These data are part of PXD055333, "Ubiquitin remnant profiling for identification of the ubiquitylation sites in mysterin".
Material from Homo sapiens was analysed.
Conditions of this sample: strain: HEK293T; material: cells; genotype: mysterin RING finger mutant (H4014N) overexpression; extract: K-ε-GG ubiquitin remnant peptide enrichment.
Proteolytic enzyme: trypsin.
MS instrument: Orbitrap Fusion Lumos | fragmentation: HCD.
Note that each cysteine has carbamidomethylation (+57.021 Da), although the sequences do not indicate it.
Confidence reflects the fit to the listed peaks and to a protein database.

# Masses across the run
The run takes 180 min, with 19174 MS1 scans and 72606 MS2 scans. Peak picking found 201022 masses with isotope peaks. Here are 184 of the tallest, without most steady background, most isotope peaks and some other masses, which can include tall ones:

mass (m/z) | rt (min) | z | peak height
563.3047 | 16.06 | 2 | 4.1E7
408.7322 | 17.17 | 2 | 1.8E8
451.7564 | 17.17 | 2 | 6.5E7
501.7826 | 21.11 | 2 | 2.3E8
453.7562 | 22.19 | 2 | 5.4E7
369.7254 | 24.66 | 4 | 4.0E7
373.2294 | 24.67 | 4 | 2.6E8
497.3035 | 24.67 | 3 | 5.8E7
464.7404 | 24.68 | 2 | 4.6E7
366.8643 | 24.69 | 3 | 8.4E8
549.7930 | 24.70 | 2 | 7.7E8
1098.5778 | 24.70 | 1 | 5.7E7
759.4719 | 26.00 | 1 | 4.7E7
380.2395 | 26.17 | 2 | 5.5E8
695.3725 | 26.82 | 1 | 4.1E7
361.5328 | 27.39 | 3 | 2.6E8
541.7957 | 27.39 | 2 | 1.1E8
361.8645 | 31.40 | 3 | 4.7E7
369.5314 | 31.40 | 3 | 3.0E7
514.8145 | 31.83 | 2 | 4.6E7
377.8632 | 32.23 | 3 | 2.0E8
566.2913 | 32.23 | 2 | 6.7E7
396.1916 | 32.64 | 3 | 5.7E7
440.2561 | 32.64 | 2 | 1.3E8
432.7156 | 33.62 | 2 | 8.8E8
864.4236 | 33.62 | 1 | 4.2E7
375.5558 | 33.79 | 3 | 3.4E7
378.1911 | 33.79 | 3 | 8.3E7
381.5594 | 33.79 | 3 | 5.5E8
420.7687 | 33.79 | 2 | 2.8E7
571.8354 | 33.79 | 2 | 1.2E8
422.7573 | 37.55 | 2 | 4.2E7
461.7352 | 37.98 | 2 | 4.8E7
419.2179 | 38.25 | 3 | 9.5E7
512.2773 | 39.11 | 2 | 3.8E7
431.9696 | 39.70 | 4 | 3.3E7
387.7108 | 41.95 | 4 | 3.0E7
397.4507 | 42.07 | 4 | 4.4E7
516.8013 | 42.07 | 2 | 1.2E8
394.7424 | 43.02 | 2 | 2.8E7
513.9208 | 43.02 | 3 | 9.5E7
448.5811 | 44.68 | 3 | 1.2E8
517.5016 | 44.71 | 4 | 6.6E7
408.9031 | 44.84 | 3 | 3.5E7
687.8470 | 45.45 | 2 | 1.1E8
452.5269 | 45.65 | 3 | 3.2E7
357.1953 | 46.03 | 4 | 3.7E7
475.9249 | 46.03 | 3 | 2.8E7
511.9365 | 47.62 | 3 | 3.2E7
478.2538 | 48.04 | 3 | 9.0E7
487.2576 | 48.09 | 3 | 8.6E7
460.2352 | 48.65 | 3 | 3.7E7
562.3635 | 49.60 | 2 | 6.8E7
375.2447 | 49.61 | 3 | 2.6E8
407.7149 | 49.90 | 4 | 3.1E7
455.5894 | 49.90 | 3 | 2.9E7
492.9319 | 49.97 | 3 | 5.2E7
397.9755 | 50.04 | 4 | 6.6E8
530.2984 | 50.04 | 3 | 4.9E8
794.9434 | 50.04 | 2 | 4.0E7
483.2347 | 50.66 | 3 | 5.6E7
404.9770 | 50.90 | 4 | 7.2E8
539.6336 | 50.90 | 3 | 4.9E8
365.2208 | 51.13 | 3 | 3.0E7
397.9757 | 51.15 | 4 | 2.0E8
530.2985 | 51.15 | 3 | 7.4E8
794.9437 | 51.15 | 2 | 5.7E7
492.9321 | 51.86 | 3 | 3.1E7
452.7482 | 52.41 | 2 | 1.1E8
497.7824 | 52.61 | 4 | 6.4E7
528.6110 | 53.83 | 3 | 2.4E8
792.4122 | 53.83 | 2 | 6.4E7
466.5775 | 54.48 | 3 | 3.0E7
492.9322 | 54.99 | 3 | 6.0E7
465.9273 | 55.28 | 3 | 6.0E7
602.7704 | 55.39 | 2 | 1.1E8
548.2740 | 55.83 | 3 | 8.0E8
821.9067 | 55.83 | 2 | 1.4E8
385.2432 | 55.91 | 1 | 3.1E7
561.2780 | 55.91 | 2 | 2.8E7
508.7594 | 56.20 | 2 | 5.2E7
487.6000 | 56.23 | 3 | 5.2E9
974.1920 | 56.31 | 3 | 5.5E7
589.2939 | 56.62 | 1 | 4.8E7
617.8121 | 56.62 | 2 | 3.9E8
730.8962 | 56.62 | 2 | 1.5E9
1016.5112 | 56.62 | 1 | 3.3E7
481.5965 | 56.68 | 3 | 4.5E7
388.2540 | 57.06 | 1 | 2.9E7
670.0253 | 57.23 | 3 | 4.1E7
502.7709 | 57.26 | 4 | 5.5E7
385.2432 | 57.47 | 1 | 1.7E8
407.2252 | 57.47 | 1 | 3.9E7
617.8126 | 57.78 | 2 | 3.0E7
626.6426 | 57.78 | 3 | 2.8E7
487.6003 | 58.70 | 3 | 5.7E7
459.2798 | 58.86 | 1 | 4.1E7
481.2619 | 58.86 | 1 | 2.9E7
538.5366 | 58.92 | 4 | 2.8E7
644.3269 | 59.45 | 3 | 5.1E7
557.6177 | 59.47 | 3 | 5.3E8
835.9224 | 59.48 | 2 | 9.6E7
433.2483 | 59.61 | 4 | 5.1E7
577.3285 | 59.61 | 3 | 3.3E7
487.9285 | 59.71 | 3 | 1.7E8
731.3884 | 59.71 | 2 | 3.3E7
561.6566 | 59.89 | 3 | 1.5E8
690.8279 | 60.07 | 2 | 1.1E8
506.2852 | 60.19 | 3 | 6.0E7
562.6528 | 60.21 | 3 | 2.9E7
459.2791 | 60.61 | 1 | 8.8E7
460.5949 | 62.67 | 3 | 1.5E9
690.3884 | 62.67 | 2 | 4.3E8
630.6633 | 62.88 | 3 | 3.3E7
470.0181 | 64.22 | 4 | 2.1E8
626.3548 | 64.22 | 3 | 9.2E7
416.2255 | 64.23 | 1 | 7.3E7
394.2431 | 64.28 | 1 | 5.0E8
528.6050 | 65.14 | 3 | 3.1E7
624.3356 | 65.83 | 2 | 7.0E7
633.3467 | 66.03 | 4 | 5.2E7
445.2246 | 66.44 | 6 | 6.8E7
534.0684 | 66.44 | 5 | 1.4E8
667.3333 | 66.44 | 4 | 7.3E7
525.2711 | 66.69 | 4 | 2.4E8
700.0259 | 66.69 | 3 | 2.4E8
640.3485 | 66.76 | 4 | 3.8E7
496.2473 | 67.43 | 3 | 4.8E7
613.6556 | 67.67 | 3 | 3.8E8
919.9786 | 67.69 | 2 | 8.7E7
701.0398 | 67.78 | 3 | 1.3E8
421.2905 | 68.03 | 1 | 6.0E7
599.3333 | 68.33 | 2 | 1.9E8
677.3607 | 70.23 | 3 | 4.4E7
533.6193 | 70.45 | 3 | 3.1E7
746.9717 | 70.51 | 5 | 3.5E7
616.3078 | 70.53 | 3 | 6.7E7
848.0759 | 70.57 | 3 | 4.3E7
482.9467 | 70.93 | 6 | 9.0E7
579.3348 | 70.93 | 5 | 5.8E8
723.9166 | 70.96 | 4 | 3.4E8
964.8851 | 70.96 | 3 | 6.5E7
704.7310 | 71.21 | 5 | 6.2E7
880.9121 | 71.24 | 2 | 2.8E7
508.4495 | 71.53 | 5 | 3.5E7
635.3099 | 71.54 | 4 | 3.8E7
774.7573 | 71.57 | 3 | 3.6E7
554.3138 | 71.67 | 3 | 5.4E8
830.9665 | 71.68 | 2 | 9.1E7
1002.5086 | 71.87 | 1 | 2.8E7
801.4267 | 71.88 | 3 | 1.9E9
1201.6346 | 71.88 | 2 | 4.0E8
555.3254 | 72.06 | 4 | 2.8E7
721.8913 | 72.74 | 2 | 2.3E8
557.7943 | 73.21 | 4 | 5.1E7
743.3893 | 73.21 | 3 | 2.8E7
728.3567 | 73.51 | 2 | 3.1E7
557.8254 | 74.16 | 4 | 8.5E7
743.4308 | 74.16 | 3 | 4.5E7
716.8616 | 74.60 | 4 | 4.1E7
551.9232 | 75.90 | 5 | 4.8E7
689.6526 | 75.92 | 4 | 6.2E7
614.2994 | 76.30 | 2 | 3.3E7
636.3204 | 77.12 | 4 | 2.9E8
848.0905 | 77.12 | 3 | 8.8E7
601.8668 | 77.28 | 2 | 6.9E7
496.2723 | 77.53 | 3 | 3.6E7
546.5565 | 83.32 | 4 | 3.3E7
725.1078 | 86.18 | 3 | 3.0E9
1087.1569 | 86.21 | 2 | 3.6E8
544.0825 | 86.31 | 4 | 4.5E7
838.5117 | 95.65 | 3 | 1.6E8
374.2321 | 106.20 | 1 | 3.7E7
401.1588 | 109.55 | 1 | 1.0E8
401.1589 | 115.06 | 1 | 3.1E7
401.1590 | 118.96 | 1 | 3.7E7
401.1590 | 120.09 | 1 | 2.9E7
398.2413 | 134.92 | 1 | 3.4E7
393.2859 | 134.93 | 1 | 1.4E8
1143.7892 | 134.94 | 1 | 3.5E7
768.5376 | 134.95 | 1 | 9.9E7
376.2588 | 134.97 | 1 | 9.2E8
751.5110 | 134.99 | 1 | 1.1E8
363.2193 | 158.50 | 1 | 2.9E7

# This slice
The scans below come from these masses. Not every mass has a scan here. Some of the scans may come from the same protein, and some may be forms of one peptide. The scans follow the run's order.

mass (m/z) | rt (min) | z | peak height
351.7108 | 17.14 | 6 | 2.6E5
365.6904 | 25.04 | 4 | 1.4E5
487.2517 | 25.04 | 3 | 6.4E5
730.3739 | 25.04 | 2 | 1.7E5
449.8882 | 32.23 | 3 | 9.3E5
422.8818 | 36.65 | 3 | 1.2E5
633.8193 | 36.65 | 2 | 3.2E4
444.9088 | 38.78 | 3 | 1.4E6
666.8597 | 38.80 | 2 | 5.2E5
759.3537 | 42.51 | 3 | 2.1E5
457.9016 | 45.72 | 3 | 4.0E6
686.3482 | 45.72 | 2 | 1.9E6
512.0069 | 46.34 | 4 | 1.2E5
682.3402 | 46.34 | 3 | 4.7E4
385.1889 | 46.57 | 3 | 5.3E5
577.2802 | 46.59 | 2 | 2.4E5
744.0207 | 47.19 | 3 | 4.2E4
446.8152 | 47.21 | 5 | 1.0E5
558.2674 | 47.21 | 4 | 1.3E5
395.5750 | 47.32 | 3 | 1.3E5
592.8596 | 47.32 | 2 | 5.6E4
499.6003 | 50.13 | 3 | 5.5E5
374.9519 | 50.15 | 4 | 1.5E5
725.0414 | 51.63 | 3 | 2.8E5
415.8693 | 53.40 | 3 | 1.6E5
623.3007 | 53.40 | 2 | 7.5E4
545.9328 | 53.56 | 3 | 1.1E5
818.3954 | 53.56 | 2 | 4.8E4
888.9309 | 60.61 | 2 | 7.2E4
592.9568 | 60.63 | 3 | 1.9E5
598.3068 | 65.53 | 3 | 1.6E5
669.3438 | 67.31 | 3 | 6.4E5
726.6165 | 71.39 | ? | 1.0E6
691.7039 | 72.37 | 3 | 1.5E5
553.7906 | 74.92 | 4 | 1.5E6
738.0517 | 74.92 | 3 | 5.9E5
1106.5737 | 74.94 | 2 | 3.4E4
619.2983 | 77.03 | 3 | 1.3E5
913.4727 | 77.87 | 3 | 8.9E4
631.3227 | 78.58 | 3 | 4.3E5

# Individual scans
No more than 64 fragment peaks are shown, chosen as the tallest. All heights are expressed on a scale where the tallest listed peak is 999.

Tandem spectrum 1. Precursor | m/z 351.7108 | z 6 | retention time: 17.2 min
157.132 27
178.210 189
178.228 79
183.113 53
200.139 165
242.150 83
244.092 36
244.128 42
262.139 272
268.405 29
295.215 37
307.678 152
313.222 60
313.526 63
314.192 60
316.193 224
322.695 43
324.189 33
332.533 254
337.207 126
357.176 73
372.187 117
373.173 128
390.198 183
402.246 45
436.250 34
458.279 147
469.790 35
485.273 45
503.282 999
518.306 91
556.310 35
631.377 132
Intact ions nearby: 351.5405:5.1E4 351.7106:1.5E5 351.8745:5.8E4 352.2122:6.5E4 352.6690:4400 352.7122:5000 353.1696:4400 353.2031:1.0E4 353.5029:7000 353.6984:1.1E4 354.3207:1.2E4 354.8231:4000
Ranking: {"LQKICSIALVGKYTK(gg)LR": "35%", "LQK(gg)ICSIALVGKYTKLR": "15%", "LQKICSIALVGK(gg)YTKLR": "10%"}
The site of the modification is ambiguous.
Source protein: CTP synthase 2 (CTPS2, Q9NRF8), if the peptide is right
Fragment matches for the leading candidate:
- 242.150: b2
- 316.193: y4 2+
- 631.377: y4

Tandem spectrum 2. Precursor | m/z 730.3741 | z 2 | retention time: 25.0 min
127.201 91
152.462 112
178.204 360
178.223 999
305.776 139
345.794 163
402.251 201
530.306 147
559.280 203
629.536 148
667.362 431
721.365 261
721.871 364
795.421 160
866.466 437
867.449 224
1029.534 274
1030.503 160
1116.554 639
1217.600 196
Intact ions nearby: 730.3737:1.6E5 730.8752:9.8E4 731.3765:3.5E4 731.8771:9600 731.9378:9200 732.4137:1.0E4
Ranking: {"K(gg)TSYAQHQQVR": "99%"}
Source protein: Small ribosomal subunit protein eS1 (RPS3A, P61247)
Fragment matches:
- 402.251: y3
- 530.306: y4
- 667.362: y5
- 721.365: p-H2O 2+
- 721.871: p-NH3 2+
- 795.421: y6
- 866.466: y7
- 1029.534: y8
- 1116.554: y9
- 1217.600: y10

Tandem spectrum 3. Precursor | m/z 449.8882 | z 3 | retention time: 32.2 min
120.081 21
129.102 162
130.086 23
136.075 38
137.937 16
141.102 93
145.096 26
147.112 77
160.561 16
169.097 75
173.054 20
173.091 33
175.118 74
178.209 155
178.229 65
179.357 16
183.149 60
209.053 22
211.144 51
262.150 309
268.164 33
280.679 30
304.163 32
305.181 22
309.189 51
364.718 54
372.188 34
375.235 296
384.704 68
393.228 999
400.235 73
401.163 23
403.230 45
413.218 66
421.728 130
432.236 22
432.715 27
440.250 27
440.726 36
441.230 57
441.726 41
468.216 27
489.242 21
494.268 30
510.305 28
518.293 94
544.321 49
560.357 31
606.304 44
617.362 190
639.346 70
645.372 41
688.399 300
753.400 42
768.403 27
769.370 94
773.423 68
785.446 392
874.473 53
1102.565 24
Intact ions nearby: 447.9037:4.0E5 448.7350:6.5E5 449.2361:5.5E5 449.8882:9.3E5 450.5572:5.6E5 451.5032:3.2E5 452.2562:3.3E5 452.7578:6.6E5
Ranking: {"ATGDETGAK(gg)VER": "90%"}
Source protein: Small ribosomal subunit protein eS1 (RPS3A, P61247)
Fragment matches:
- 145.096: a2
- 173.091: b2
- 175.118: y1
- 304.163: y2
- 403.230: y3
- 645.372: y4
- 773.423: y6
- 874.473: y7

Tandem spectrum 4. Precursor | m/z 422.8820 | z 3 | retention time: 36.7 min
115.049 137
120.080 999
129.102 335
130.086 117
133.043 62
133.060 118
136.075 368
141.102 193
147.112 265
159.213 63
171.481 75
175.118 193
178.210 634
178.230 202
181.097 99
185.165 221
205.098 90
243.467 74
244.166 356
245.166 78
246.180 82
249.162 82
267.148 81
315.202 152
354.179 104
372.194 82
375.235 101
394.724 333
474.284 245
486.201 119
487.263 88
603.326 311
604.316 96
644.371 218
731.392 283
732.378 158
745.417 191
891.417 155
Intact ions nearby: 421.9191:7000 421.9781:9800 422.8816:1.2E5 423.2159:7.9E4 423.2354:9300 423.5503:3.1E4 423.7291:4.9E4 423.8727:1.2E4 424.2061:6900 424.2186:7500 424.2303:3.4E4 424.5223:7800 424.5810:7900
Ranking: {"FGTSETSK(gg)APK": "90%"}
Source protein: E3 SUMO-protein ligase RanBP2 (RANBP2, P49792)
Fragment matches:
- 120.080: Imm-F
- 129.102: y1-H2O
- 130.086: y1-NH3
- 147.112: y1
- 205.098: b2
- 244.166: y2
- 245.166: y2 iso1
- 315.202: y3
- 644.371: y5
- 745.417: y6

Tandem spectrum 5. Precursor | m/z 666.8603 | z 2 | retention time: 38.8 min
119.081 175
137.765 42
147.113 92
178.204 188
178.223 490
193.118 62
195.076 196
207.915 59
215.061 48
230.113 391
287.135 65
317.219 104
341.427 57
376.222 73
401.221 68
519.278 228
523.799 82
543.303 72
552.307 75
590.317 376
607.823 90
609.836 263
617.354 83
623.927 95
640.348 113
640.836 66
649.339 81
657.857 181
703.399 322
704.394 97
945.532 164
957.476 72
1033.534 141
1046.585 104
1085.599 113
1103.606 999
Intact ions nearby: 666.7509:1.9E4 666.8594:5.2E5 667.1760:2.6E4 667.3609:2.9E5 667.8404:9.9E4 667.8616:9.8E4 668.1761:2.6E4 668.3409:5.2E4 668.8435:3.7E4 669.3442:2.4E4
Ranking: {"TQGTK(gg)IASDGLK": "99%"}
Source protein: Small ribosomal subunit protein eS1 (RPS3A, P61247)
Fragment matches:
- 147.113: y1
- 230.113: b2
- 287.135: b3
- 317.219: y3
- 519.278: y5
- 523.799: y9 2+
- 543.303: y10-H2O 2+
- 552.307: y10 2+
- 590.317: y6
- 607.823: y11-NH3 2+
- 657.857: p-H2O 2+
- 703.399: y7
- 945.532: y8
- 1046.585: y9
- 1085.599: y10-H2O
- 1103.606: y10

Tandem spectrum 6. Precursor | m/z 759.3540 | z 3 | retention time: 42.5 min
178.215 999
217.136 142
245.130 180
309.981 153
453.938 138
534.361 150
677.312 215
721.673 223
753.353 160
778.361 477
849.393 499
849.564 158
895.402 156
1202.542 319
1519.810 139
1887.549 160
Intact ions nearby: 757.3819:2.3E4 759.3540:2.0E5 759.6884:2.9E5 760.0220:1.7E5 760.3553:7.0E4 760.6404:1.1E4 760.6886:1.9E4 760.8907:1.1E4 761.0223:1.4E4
Ranking: {"LMELHGEGSSSGK(gg)ATGDETGAK": "60%"}
Source protein: Small ribosomal subunit protein eS1 (RPS3A, P61247), if the peptide is right
Fragment matches:
- 217.136: a2
- 245.130: b2
- 677.312: y7
- 753.353: p-H2O 3+
- 778.361: y8
- 849.393: y9
- 895.402: y18 2+

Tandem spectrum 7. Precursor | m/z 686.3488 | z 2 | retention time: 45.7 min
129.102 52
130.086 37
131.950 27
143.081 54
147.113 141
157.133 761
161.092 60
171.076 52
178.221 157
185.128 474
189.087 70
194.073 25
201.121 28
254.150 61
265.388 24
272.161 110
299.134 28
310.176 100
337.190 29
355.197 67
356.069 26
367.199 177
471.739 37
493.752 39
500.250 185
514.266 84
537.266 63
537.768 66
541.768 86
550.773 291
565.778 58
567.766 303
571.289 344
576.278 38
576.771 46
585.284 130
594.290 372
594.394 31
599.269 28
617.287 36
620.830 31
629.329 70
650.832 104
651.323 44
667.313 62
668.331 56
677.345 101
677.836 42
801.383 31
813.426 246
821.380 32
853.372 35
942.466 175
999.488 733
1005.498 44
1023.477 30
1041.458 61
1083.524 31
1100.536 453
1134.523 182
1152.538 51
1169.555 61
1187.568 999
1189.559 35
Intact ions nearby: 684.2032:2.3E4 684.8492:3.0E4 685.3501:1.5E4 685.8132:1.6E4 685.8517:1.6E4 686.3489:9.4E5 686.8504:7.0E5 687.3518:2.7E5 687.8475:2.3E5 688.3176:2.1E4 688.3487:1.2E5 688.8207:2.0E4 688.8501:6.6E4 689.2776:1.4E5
Ranking: {"ALSTGEK(gg)GFGYK": "99%"}
Source protein: Peptidyl-prolyl cis-trans isomerase A (PPIA, P62937)
Fragment matches:
- 129.102: y1-H2O
- 130.086: y1-NH3
- 147.113: y1
- 157.133: a2
- 161.092: internal-ST-CO
- 171.076: internal-ST-H2O
- 185.128: b2
- 189.087: internal-ST
- 254.150: b3-H2O
- 272.161: b3
- 310.176: y2
- 355.197: b4-H2O
- 367.199: y3
- 471.739: y7 2+
- 500.250: y8 2+
- 514.266: y4
- 541.768: y9-H2O 2+
- 550.773: y9 2+
- 571.289: y5
- 576.278: internal-EK(gg)GF
- 585.284: y10-H2O 2+
- 594.290: y10 2+
- 650.832: y11 2+
- 677.345: p-H2O 2+
- 677.836: p-NH3 2+
- 813.426: y6
- 942.466: y7
- 999.488: y8
- 1005.498: b9
- 1083.524: y9-NH3
- 1100.536: y9
- 1169.555: y10-H2O
- 1187.568: y10

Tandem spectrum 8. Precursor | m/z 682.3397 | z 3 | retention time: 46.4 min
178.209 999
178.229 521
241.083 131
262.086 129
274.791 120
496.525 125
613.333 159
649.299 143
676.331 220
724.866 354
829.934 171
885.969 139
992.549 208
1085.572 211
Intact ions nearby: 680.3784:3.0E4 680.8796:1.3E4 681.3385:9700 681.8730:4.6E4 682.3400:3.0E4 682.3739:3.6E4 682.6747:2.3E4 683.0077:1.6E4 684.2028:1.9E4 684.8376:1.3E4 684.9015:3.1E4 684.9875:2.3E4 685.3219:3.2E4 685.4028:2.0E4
Ranking: {"QEEPLPEHPQDGAK(gg)LSR": "90%"}
Source protein: Multidrug and toxin extrusion protein 1 (SLC47A1, Q96FL8)
Fragment matches:
- 241.083: b2-NH3
- 676.331: y11 2+
- 724.866: y12 2+
- 829.934: y14 2+
- 1085.572: y9

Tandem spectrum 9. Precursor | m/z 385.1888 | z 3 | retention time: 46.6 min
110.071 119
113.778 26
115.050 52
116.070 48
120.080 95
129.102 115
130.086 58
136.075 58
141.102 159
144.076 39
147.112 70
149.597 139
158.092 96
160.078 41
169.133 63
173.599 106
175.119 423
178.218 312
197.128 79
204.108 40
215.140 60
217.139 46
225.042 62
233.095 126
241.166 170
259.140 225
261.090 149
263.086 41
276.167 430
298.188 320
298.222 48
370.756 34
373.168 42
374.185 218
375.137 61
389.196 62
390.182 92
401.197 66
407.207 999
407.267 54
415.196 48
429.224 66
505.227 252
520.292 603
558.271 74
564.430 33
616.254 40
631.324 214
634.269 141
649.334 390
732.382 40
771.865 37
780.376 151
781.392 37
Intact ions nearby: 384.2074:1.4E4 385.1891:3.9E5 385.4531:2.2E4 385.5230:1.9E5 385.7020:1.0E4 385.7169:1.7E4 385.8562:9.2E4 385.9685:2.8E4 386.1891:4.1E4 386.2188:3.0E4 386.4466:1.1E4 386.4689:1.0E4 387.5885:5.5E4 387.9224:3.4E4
Ranking: {"K(gg)MMEIMTR": "99%"}
Source protein: Small ribosomal subunit protein eS1 (RPS3A, P61247)
Fragment matches:
- 158.092: y1-NH3
- 175.119: y1
- 204.108: y3 2+
- 233.095: internal-MT
- 259.140: y2-NH3
- 261.090: internal-ME
- 263.086: internal-MM
- 276.167: y2
- 374.185: b2
- 389.196: y3-H2O
- 390.182: y3-NH3
- 407.207: y3
- 505.227: b3
- 520.292: y4
- 616.254: b4-H2O
- 631.324: y5-H2O
- 634.269: b4
- 649.334: y5
- 780.376: y6

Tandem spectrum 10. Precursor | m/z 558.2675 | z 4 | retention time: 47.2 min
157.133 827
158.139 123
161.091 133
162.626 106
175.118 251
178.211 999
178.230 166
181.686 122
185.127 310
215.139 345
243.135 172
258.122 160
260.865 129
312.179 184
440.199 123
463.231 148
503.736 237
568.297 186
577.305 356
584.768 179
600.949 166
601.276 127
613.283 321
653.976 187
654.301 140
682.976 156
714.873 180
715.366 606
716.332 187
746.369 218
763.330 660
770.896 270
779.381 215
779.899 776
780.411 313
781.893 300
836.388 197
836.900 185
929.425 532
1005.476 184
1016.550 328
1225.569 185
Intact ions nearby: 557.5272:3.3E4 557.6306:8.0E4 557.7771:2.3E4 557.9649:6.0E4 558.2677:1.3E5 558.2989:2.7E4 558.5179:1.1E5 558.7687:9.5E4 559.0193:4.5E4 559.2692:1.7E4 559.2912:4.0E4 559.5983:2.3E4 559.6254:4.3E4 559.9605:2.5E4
Relative to scan 7, the neutral mass is about 858.36 Da heavier. Shared peaks include scan 7's b2. Shifted by that mass, divided by the ion's charge: scan 7's y1 to 1005.476 (y7 here), y8 2+ to 929.425 (y14 2+ here).
Ranking: {"ALSTGEK(gg)GFGYK(gg)GSCFHR": "85%"}
Source protein: Peptidyl-prolyl cis-trans isomerase A (PPIA, P62937)
Fragment matches:
- 157.133: a2
- 175.118: y1
- 185.127: b2
- 312.179: y2
- 463.231: internal-GYK(gg)
- 584.768: y8 2+
- 600.949: y13 3+
- 613.283: y9 2+
- 763.330: y6
- 836.388: y12 2+
- 929.425: y14 2+
- 1005.476: y7
- 1225.569: b11

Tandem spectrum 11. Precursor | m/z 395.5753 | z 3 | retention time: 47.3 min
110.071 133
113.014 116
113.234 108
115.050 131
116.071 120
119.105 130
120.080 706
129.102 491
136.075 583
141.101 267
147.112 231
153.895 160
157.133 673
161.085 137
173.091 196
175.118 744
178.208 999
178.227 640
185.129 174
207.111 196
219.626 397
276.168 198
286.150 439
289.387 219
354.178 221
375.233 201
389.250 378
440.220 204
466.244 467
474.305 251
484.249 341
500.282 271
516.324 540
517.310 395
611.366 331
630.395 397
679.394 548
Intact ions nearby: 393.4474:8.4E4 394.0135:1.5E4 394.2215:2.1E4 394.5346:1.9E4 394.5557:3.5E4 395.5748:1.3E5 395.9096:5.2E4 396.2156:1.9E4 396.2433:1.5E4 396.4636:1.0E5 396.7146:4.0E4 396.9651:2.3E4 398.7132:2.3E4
Ranking: {"ALQK(gg)LQLTR": "99%"}
Source protein: Protein GUCD1 (GUCD1, Q96NT3)
Fragment matches:
- 157.133: a2
- 175.118: y1
- 185.129: b2
- 276.168: y2
- 389.250: y3
- 500.282: y4-NH3
- 517.310: y4
- 630.395: y5

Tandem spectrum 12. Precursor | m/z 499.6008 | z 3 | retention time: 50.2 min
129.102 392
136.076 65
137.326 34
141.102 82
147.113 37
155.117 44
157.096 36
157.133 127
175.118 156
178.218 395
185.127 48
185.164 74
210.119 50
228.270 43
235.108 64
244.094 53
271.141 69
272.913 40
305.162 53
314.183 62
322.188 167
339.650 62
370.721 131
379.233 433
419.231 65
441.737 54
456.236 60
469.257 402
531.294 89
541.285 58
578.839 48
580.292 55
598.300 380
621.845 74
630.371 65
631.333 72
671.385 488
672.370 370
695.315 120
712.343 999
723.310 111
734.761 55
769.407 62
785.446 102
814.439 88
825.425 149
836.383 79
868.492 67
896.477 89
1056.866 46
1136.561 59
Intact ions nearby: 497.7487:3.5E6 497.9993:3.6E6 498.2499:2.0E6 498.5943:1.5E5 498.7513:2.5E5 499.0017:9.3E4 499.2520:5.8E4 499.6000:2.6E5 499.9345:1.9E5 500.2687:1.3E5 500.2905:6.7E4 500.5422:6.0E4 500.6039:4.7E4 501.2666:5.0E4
Ranking: {"KTEK(gg)AINEFFR": "95%"}
Source protein: Microfibril-associated glycoprotein 3 (MFAP3, P55082) (or a close relative)
Fragment matches:
- 157.133: internal-AI-CO
- 175.118: y1
- 185.127: internal-AI
- 244.094: internal-NE
- 305.162: y2-NH3
- 314.183: internal-K(gg)A
- 322.188: y2
- 441.737: b7-NH3 2+
- 469.257: y3
- 580.292: y4-H2O
- 598.300: y4
- 672.370: b5
- 695.315: y5-NH3
- 712.343: y5
- 785.446: b6
- 825.425: y6

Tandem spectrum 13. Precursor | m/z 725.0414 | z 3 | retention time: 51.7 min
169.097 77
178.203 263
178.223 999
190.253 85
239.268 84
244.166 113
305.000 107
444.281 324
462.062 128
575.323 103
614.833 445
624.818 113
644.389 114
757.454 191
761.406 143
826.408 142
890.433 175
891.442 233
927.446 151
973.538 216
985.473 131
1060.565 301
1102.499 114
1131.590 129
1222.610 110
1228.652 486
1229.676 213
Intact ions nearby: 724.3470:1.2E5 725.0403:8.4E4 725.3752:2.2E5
Ranking: {"QNQTTAISTPASSEISK(gg)APK": "90%"}
Source protein: E3 SUMO-protein ligase RanBP2 (RANBP2, P49792)
Fragment matches:
- 244.166: y2
- 614.833: y11 2+
- 757.454: y6
- 826.408: b8-H2O
- 927.446: b9-H2O
- 973.538: y8
- 1060.565: y9
- 1131.590: y10
- 1228.652: y11

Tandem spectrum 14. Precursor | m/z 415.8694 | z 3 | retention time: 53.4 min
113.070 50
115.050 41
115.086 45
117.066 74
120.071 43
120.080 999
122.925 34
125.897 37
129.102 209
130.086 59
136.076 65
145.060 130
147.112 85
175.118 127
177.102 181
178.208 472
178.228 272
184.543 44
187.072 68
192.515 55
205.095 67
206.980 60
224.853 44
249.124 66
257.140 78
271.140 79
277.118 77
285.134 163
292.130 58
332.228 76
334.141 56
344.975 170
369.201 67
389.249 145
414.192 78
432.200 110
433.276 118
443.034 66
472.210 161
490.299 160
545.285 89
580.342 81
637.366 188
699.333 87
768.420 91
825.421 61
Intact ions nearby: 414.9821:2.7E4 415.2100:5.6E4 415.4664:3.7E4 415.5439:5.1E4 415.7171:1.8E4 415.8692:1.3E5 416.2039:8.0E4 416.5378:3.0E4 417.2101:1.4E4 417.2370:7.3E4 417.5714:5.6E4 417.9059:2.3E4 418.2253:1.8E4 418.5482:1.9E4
Ranking: {"SGFEGMFTK(gg)K": "99%"}
Source protein: E3 SUMO-protein ligase RanBP2 (RANBP2, P49792)
Fragment matches:
- 117.066: a2
- 120.080: Imm-F
- 129.102: y1-H2O
- 130.086: y1-NH3
- 145.060: b2
- 147.112: y1
- 292.130: b3
- 334.141: internal-GFE
- 389.249: y2
- 490.299: y3
- 637.366: y4
- 768.420: y5
- 825.421: y6
Further peaks fit a co-eluting peptide: HFFINICHR [z=3] - y1 175.118, b2 285.134, b3 432.200, y3 472.210, b4 545.285, y5 699.333

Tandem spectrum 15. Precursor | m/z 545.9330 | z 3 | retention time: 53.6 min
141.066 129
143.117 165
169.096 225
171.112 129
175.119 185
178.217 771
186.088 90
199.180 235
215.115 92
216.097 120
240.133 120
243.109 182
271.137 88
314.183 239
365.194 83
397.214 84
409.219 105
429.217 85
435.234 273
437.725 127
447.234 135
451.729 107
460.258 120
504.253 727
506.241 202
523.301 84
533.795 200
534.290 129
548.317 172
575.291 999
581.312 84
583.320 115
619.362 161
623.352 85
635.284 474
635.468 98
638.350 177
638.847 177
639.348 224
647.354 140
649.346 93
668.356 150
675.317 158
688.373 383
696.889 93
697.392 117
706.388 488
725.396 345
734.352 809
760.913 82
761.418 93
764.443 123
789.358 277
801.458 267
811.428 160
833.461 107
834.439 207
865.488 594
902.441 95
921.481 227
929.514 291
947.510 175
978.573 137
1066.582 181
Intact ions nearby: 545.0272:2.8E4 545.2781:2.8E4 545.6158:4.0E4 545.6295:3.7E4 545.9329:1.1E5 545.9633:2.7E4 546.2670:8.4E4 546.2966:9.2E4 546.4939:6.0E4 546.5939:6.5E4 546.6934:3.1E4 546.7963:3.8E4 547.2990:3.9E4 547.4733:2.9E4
Ranking: {"VK(gg)EGM(ox)NIVEAMER": "99%"}
Source protein: Peptidyl-prolyl cis-trans isomerase A (PPIA, P62937)
Fragment matches:
- 175.119: y1
- 451.729: b7 2+
- 506.241: y4
- 635.284: y5
- 675.317: b5
- 734.352: y6
- 789.358: b6
- 902.441: b7
Further peaks fit a co-eluting peptide: GGAGVQVHQLLAGSGGAR [z=3] - b3 186.088, b4 243.109, y5 447.234, y6 504.253, y7 575.291, y8 688.373, y9 801.458, y10 929.514, b10 947.510, y11 1066.582

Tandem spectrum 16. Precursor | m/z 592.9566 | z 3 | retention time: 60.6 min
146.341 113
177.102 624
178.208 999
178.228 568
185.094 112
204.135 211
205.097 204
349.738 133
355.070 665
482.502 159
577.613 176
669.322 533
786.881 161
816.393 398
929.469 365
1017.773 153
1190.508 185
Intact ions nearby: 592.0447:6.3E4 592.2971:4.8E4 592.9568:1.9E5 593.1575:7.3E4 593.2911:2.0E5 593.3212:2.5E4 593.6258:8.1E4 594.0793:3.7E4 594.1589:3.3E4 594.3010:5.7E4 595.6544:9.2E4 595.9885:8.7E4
Ranking: {"GFSGAGEK(gg)LFSSQYGK": "90%"}
Source protein: E3 SUMO-protein ligase RanBP2 (RANBP2, P49792) (or a close relative)
Fragment matches:
- 177.102: a2
- 204.135: y2
- 205.097: b2
- 669.322: y6
- 786.881: y14 2+
- 816.393: y7
- 929.469: y8

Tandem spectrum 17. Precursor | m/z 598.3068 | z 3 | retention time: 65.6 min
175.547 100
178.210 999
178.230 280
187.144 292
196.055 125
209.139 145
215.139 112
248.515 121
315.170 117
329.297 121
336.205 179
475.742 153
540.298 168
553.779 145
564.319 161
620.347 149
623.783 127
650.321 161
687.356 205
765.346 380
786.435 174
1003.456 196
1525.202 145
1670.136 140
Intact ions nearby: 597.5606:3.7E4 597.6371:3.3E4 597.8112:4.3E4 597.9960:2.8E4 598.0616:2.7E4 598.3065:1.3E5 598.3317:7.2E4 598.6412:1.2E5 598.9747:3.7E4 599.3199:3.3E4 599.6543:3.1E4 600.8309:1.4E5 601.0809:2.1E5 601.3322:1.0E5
Ranking: {"HVVFGFVK(gg)DGMDTVK": "90%"}
Source protein: E3 SUMO-protein ligase RanBP2 (RANBP2, P49792)
Fragment matches:
- 209.139: a2
- 336.205: b3
- 540.298: b5
- 553.779: y9 2+
- 650.321: y6
- 687.356: b6
- 765.346: y7
- 786.435: b7

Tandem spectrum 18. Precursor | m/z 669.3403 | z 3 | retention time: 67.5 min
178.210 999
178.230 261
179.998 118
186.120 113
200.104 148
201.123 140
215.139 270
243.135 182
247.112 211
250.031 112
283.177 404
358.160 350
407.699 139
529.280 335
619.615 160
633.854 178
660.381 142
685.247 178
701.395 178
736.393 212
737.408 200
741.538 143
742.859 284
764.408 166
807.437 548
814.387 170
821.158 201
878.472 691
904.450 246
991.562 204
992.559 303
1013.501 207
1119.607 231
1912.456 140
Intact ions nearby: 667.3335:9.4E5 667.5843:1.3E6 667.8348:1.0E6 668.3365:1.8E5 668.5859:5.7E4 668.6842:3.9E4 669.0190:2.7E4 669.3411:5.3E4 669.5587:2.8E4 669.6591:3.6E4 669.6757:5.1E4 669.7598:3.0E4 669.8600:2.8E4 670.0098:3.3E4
Ranking: {"YYM(ox)LNIEAAK(gg)DLLYR": "60%"}
Source protein: Sorting nexin-5 (SNX5, Q9Y5X3), if the peptide is right
Fragment matches:
- 814.387: b6
- 992.559: y7

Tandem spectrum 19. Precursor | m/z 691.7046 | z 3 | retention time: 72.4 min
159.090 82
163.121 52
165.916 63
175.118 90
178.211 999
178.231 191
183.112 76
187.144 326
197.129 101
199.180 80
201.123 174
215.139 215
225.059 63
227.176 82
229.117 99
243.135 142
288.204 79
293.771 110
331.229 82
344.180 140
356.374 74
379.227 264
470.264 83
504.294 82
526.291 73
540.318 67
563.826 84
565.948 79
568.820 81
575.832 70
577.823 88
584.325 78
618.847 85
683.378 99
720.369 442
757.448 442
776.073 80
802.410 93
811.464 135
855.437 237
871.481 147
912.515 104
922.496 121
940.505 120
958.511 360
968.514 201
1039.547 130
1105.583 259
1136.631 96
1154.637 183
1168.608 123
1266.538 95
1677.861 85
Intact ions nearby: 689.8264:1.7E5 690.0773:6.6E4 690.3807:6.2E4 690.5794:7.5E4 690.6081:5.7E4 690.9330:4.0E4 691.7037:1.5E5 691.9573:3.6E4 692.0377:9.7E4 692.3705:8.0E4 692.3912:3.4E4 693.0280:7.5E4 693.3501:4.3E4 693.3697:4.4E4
Ranking: {"VNK(gg)QVGDIFSNPETVLAK": "90%"}
Source protein: Exocyst complex component 5 (EXOC5, O00471)
Fragment matches:
- 201.123: y2-NH3
- 331.229: y3
- 379.227: y7 2+
- 584.325: b4
- 683.378: b5
- 757.448: y7
- 855.437: b7
- 871.481: y8
- 940.505: y9-H2O
- 958.511: y9
- 968.514: b8
- 1105.583: y10

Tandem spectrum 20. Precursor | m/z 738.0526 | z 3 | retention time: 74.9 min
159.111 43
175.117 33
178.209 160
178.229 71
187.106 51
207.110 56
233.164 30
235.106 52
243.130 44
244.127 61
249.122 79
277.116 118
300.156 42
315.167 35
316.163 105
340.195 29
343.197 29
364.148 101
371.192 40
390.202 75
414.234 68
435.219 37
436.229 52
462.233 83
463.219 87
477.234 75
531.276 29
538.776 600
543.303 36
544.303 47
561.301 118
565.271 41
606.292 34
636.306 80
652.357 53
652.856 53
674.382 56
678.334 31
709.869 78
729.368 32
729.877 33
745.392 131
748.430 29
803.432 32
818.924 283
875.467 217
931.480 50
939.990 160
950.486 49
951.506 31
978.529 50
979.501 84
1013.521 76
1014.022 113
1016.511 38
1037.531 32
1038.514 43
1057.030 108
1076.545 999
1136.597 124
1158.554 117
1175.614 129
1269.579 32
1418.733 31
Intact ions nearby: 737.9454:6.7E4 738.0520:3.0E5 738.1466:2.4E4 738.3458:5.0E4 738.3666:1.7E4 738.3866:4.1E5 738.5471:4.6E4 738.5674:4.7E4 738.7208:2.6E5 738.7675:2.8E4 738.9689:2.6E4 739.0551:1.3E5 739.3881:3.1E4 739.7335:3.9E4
Ranking: {"VSFELFADKVPK(gg)TAENFR": "99%"}
Source protein: Peptidyl-prolyl cis-trans isomerase A (PPIA, P62937)
Fragment matches:
- 159.111: a2
- 175.117: y1
- 187.106: b2
- 235.106: internal-SF
- 244.127: internal-DK
- 249.122: internal-FE-CO
- 277.116: internal-FE
- 315.167: internal-ADK
- 316.163: b3-H2O
- 340.195: internal-PK(gg)
- 343.197: internal-DKV
- 364.148: internal-SFE
- 390.202: internal-FEL
- 414.234: internal-ADKV
- 435.219: a4
- 436.229: y3
- 462.233: internal-FADK
- 463.219: b4
- 477.234: internal-SFEL
- 538.776: y8 2+
- 565.271: y4
- 636.306: y5
- 652.357: y10 2+
- 652.856: y10 2+ iso1
- 709.869: y11 2+
- 729.877: b12-NH3 2+
- 745.392: y12 2+
- 818.924: y13 2+
- 875.467: y14 2+
- 931.480: y15-NH3 2+
- 939.990: y15 2+
- 979.501: y7
- 1013.521: y16 2+
- 1014.022: y16 2+ iso1
- 1037.531: b9
- 1057.030: y17 2+
- 1076.545: y8
- 1136.597: b10
- 1175.614: y9
- 1418.733: y11

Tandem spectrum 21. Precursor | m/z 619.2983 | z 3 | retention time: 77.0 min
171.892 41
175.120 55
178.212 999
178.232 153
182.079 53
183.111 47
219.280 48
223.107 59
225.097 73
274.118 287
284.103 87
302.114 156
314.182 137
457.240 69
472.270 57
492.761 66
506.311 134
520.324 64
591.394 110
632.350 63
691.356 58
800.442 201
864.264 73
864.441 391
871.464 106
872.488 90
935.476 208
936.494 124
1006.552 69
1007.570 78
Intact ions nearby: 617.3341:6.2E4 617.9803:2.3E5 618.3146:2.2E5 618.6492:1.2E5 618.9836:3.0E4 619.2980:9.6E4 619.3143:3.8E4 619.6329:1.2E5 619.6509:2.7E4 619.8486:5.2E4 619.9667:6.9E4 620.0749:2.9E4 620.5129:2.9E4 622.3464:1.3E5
Ranking: {"DWYDVK(gg)APAM(ox)FNIR": "90%"}
Source protein: Small ribosomal subunit protein eS1 (RPS3A, P61247)
Fragment matches:
- 175.120: y1
- 274.118: a2
- 284.103: b2-H2O
- 302.114: b2
- 457.240: internal-DVK(gg)
- 632.350: y5-CH4SO
- 800.442: y7-CH4SO
- 864.441: y7
- 935.476: y8

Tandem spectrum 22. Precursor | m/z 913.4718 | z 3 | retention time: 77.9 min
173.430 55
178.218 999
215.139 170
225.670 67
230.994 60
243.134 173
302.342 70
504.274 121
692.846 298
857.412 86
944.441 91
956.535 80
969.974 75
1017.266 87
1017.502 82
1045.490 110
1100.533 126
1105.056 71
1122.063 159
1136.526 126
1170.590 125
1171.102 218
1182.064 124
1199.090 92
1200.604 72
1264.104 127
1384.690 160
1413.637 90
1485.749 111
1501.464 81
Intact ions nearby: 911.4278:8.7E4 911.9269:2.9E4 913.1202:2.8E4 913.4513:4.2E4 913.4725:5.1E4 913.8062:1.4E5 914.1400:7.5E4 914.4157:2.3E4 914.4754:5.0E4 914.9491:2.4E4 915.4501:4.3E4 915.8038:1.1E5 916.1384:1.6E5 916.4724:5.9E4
Ranking: {"ELVGPPLAETVFTPK(gg)TSPENVQDR": "90%"}
Source protein: E3 SUMO-protein ligase RanBP2 (RANBP2, P49792)
Fragment matches:
- 215.139: a2
- 243.134: b2
- 692.846: y11 2+
- 857.412: y7
- 944.441: y8
- 1045.490: y9
- 1122.063: y19 2+
- 1170.590: y20 2+
- 1171.102: y20 2+ iso1
- 1199.090: y21 2+
- 1384.690: y11
- 1485.749: y12

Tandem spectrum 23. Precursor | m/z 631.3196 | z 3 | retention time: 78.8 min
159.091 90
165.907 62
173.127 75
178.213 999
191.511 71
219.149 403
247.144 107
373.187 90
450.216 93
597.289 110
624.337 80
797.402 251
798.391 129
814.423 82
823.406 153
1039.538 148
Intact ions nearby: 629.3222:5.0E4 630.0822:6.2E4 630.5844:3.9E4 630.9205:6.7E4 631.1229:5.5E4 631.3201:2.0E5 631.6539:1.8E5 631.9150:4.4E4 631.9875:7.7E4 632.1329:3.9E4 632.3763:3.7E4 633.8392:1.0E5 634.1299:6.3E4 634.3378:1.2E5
Ranking: {"FVFGSESVK(gg)SIFSSEK": "90%"}
Source protein: E3 SUMO-protein ligase RanBP2 (RANBP2, P49792)
Fragment matches:
- 219.149: a2
- 247.144: b2
- 450.216: y4
- 597.289: y5
- 797.402: y7
- 823.406: y14 2+
- 1039.538: y8

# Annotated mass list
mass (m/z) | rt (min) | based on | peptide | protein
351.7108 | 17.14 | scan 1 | LQKICSIALVGKYTK(gg)LR (only a guess) | CTPS2, if the peptide is right
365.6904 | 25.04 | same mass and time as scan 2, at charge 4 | K(gg)TSYAQHQQVR | RPS3A
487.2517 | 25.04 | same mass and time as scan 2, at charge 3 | K(gg)TSYAQHQQVR | RPS3A
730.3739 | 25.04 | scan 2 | K(gg)TSYAQHQQVR | RPS3A
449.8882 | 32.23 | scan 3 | ATGDETGAK(gg)VER | RPS3A
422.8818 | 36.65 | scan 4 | FGTSETSK(gg)APK | RANBP2
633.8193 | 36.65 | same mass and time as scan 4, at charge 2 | FGTSETSK(gg)APK | RANBP2
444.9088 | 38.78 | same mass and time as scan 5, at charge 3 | TQGTK(gg)IASDGLK | RPS3A
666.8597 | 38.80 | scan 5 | TQGTK(gg)IASDGLK | RPS3A
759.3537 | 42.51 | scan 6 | LMELHGEGSSSGK(gg)ATGDETGAK (uncertain) | RPS3A, if the peptide is right
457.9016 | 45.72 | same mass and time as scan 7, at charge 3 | ALSTGEK(gg)GFGYK | PPIA
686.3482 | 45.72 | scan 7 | ALSTGEK(gg)GFGYK | PPIA
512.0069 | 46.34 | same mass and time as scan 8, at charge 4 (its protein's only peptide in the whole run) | QEEPLPEHPQDGAK(gg)LSR | SLC47A1 (rests on one peptide)
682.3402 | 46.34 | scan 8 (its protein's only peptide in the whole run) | QEEPLPEHPQDGAK(gg)LSR | SLC47A1 (rests on one peptide)
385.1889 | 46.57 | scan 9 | K(gg)MMEIMTR | RPS3A
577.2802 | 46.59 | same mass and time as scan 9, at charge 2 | K(gg)MMEIMTR | RPS3A
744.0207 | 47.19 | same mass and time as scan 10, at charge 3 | ALSTGEK(gg)GFGYK(gg)GSCFHR | PPIA
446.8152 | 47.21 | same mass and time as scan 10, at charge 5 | ALSTGEK(gg)GFGYK(gg)GSCFHR | PPIA
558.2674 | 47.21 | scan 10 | ALSTGEK(gg)GFGYK(gg)GSCFHR | PPIA
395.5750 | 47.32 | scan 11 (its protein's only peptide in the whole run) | ALQK(gg)LQLTR | GUCD1 (rests on one peptide)
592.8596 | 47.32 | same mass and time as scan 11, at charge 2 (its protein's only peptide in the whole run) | ALQK(gg)LQLTR | GUCD1 (rests on one peptide)
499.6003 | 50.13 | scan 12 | KTEK(gg)AINEFFR | MFAP3 (or a close relative)
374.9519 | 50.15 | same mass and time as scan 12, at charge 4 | KTEK(gg)AINEFFR | MFAP3 (or a close relative)
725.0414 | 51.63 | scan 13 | QNQTTAISTPASSEISK(gg)APK | RANBP2
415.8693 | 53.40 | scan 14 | SGFEGMFTK(gg)K | RANBP2
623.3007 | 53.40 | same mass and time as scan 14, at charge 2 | SGFEGMFTK(gg)K | RANBP2
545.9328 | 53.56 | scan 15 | VK(gg)EGM(ox)NIVEAMER | PPIA
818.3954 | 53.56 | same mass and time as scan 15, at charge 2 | VK(gg)EGM(ox)NIVEAMER | PPIA
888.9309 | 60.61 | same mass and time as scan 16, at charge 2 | GFSGAGEK(gg)LFSSQYGK | RANBP2 (or a close relative)
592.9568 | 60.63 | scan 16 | GFSGAGEK(gg)LFSSQYGK | RANBP2 (or a close relative)
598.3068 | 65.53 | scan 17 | HVVFGFVK(gg)DGMDTVK | RANBP2
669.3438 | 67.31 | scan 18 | YYM(ox)LNIEAAK(gg)DLLYR (uncertain) | SNX5, if the peptide is right
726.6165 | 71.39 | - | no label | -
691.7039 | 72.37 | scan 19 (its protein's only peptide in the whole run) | VNK(gg)QVGDIFSNPETVLAK | EXOC5 (rests on one peptide)
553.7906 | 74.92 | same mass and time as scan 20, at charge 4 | VSFELFADKVPK(gg)TAENFR | PPIA
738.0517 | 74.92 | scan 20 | VSFELFADKVPK(gg)TAENFR | PPIA
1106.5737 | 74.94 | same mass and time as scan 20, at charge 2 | VSFELFADKVPK(gg)TAENFR | PPIA
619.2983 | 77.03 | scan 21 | DWYDVK(gg)APAM(ox)FNIR | RPS3A
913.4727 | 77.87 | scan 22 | ELVGPPLAETVFTPK(gg)TSPENVQDR | RANBP2
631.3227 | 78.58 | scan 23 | FVFGSESVK(gg)SIFSSEK | RANBP2

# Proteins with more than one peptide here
- Scans 2, 3, 5, 9 and 21: 5 peptides of Small ribosomal subunit protein eS1 (RPS3A, P61247). These scans cover residues 29-42, 52-63, 152-162, 167-174 and 241-252 of its 264 residues. Scan 6 may belong here too.
- Scans 4, 13, 14, 16, 17, 22 and 23: 7 peptides of E3 SUMO-protein ligase RanBP2 (RANBP2, P49792). These scans cover residues 1384-1407, 1586-1606, 1753-1772, 1970-1985, 2514-2529 and 3186-3200 of its 3224 residues. 1 of the peptides could also come from a close relative.
- Scans 7, 10, 15 and 20: 4 peptides of Peptidyl-prolyl cis-trans isomerase A (PPIA, P62937). These scans cover residues 20-55 and 132-144 of its 165 residues.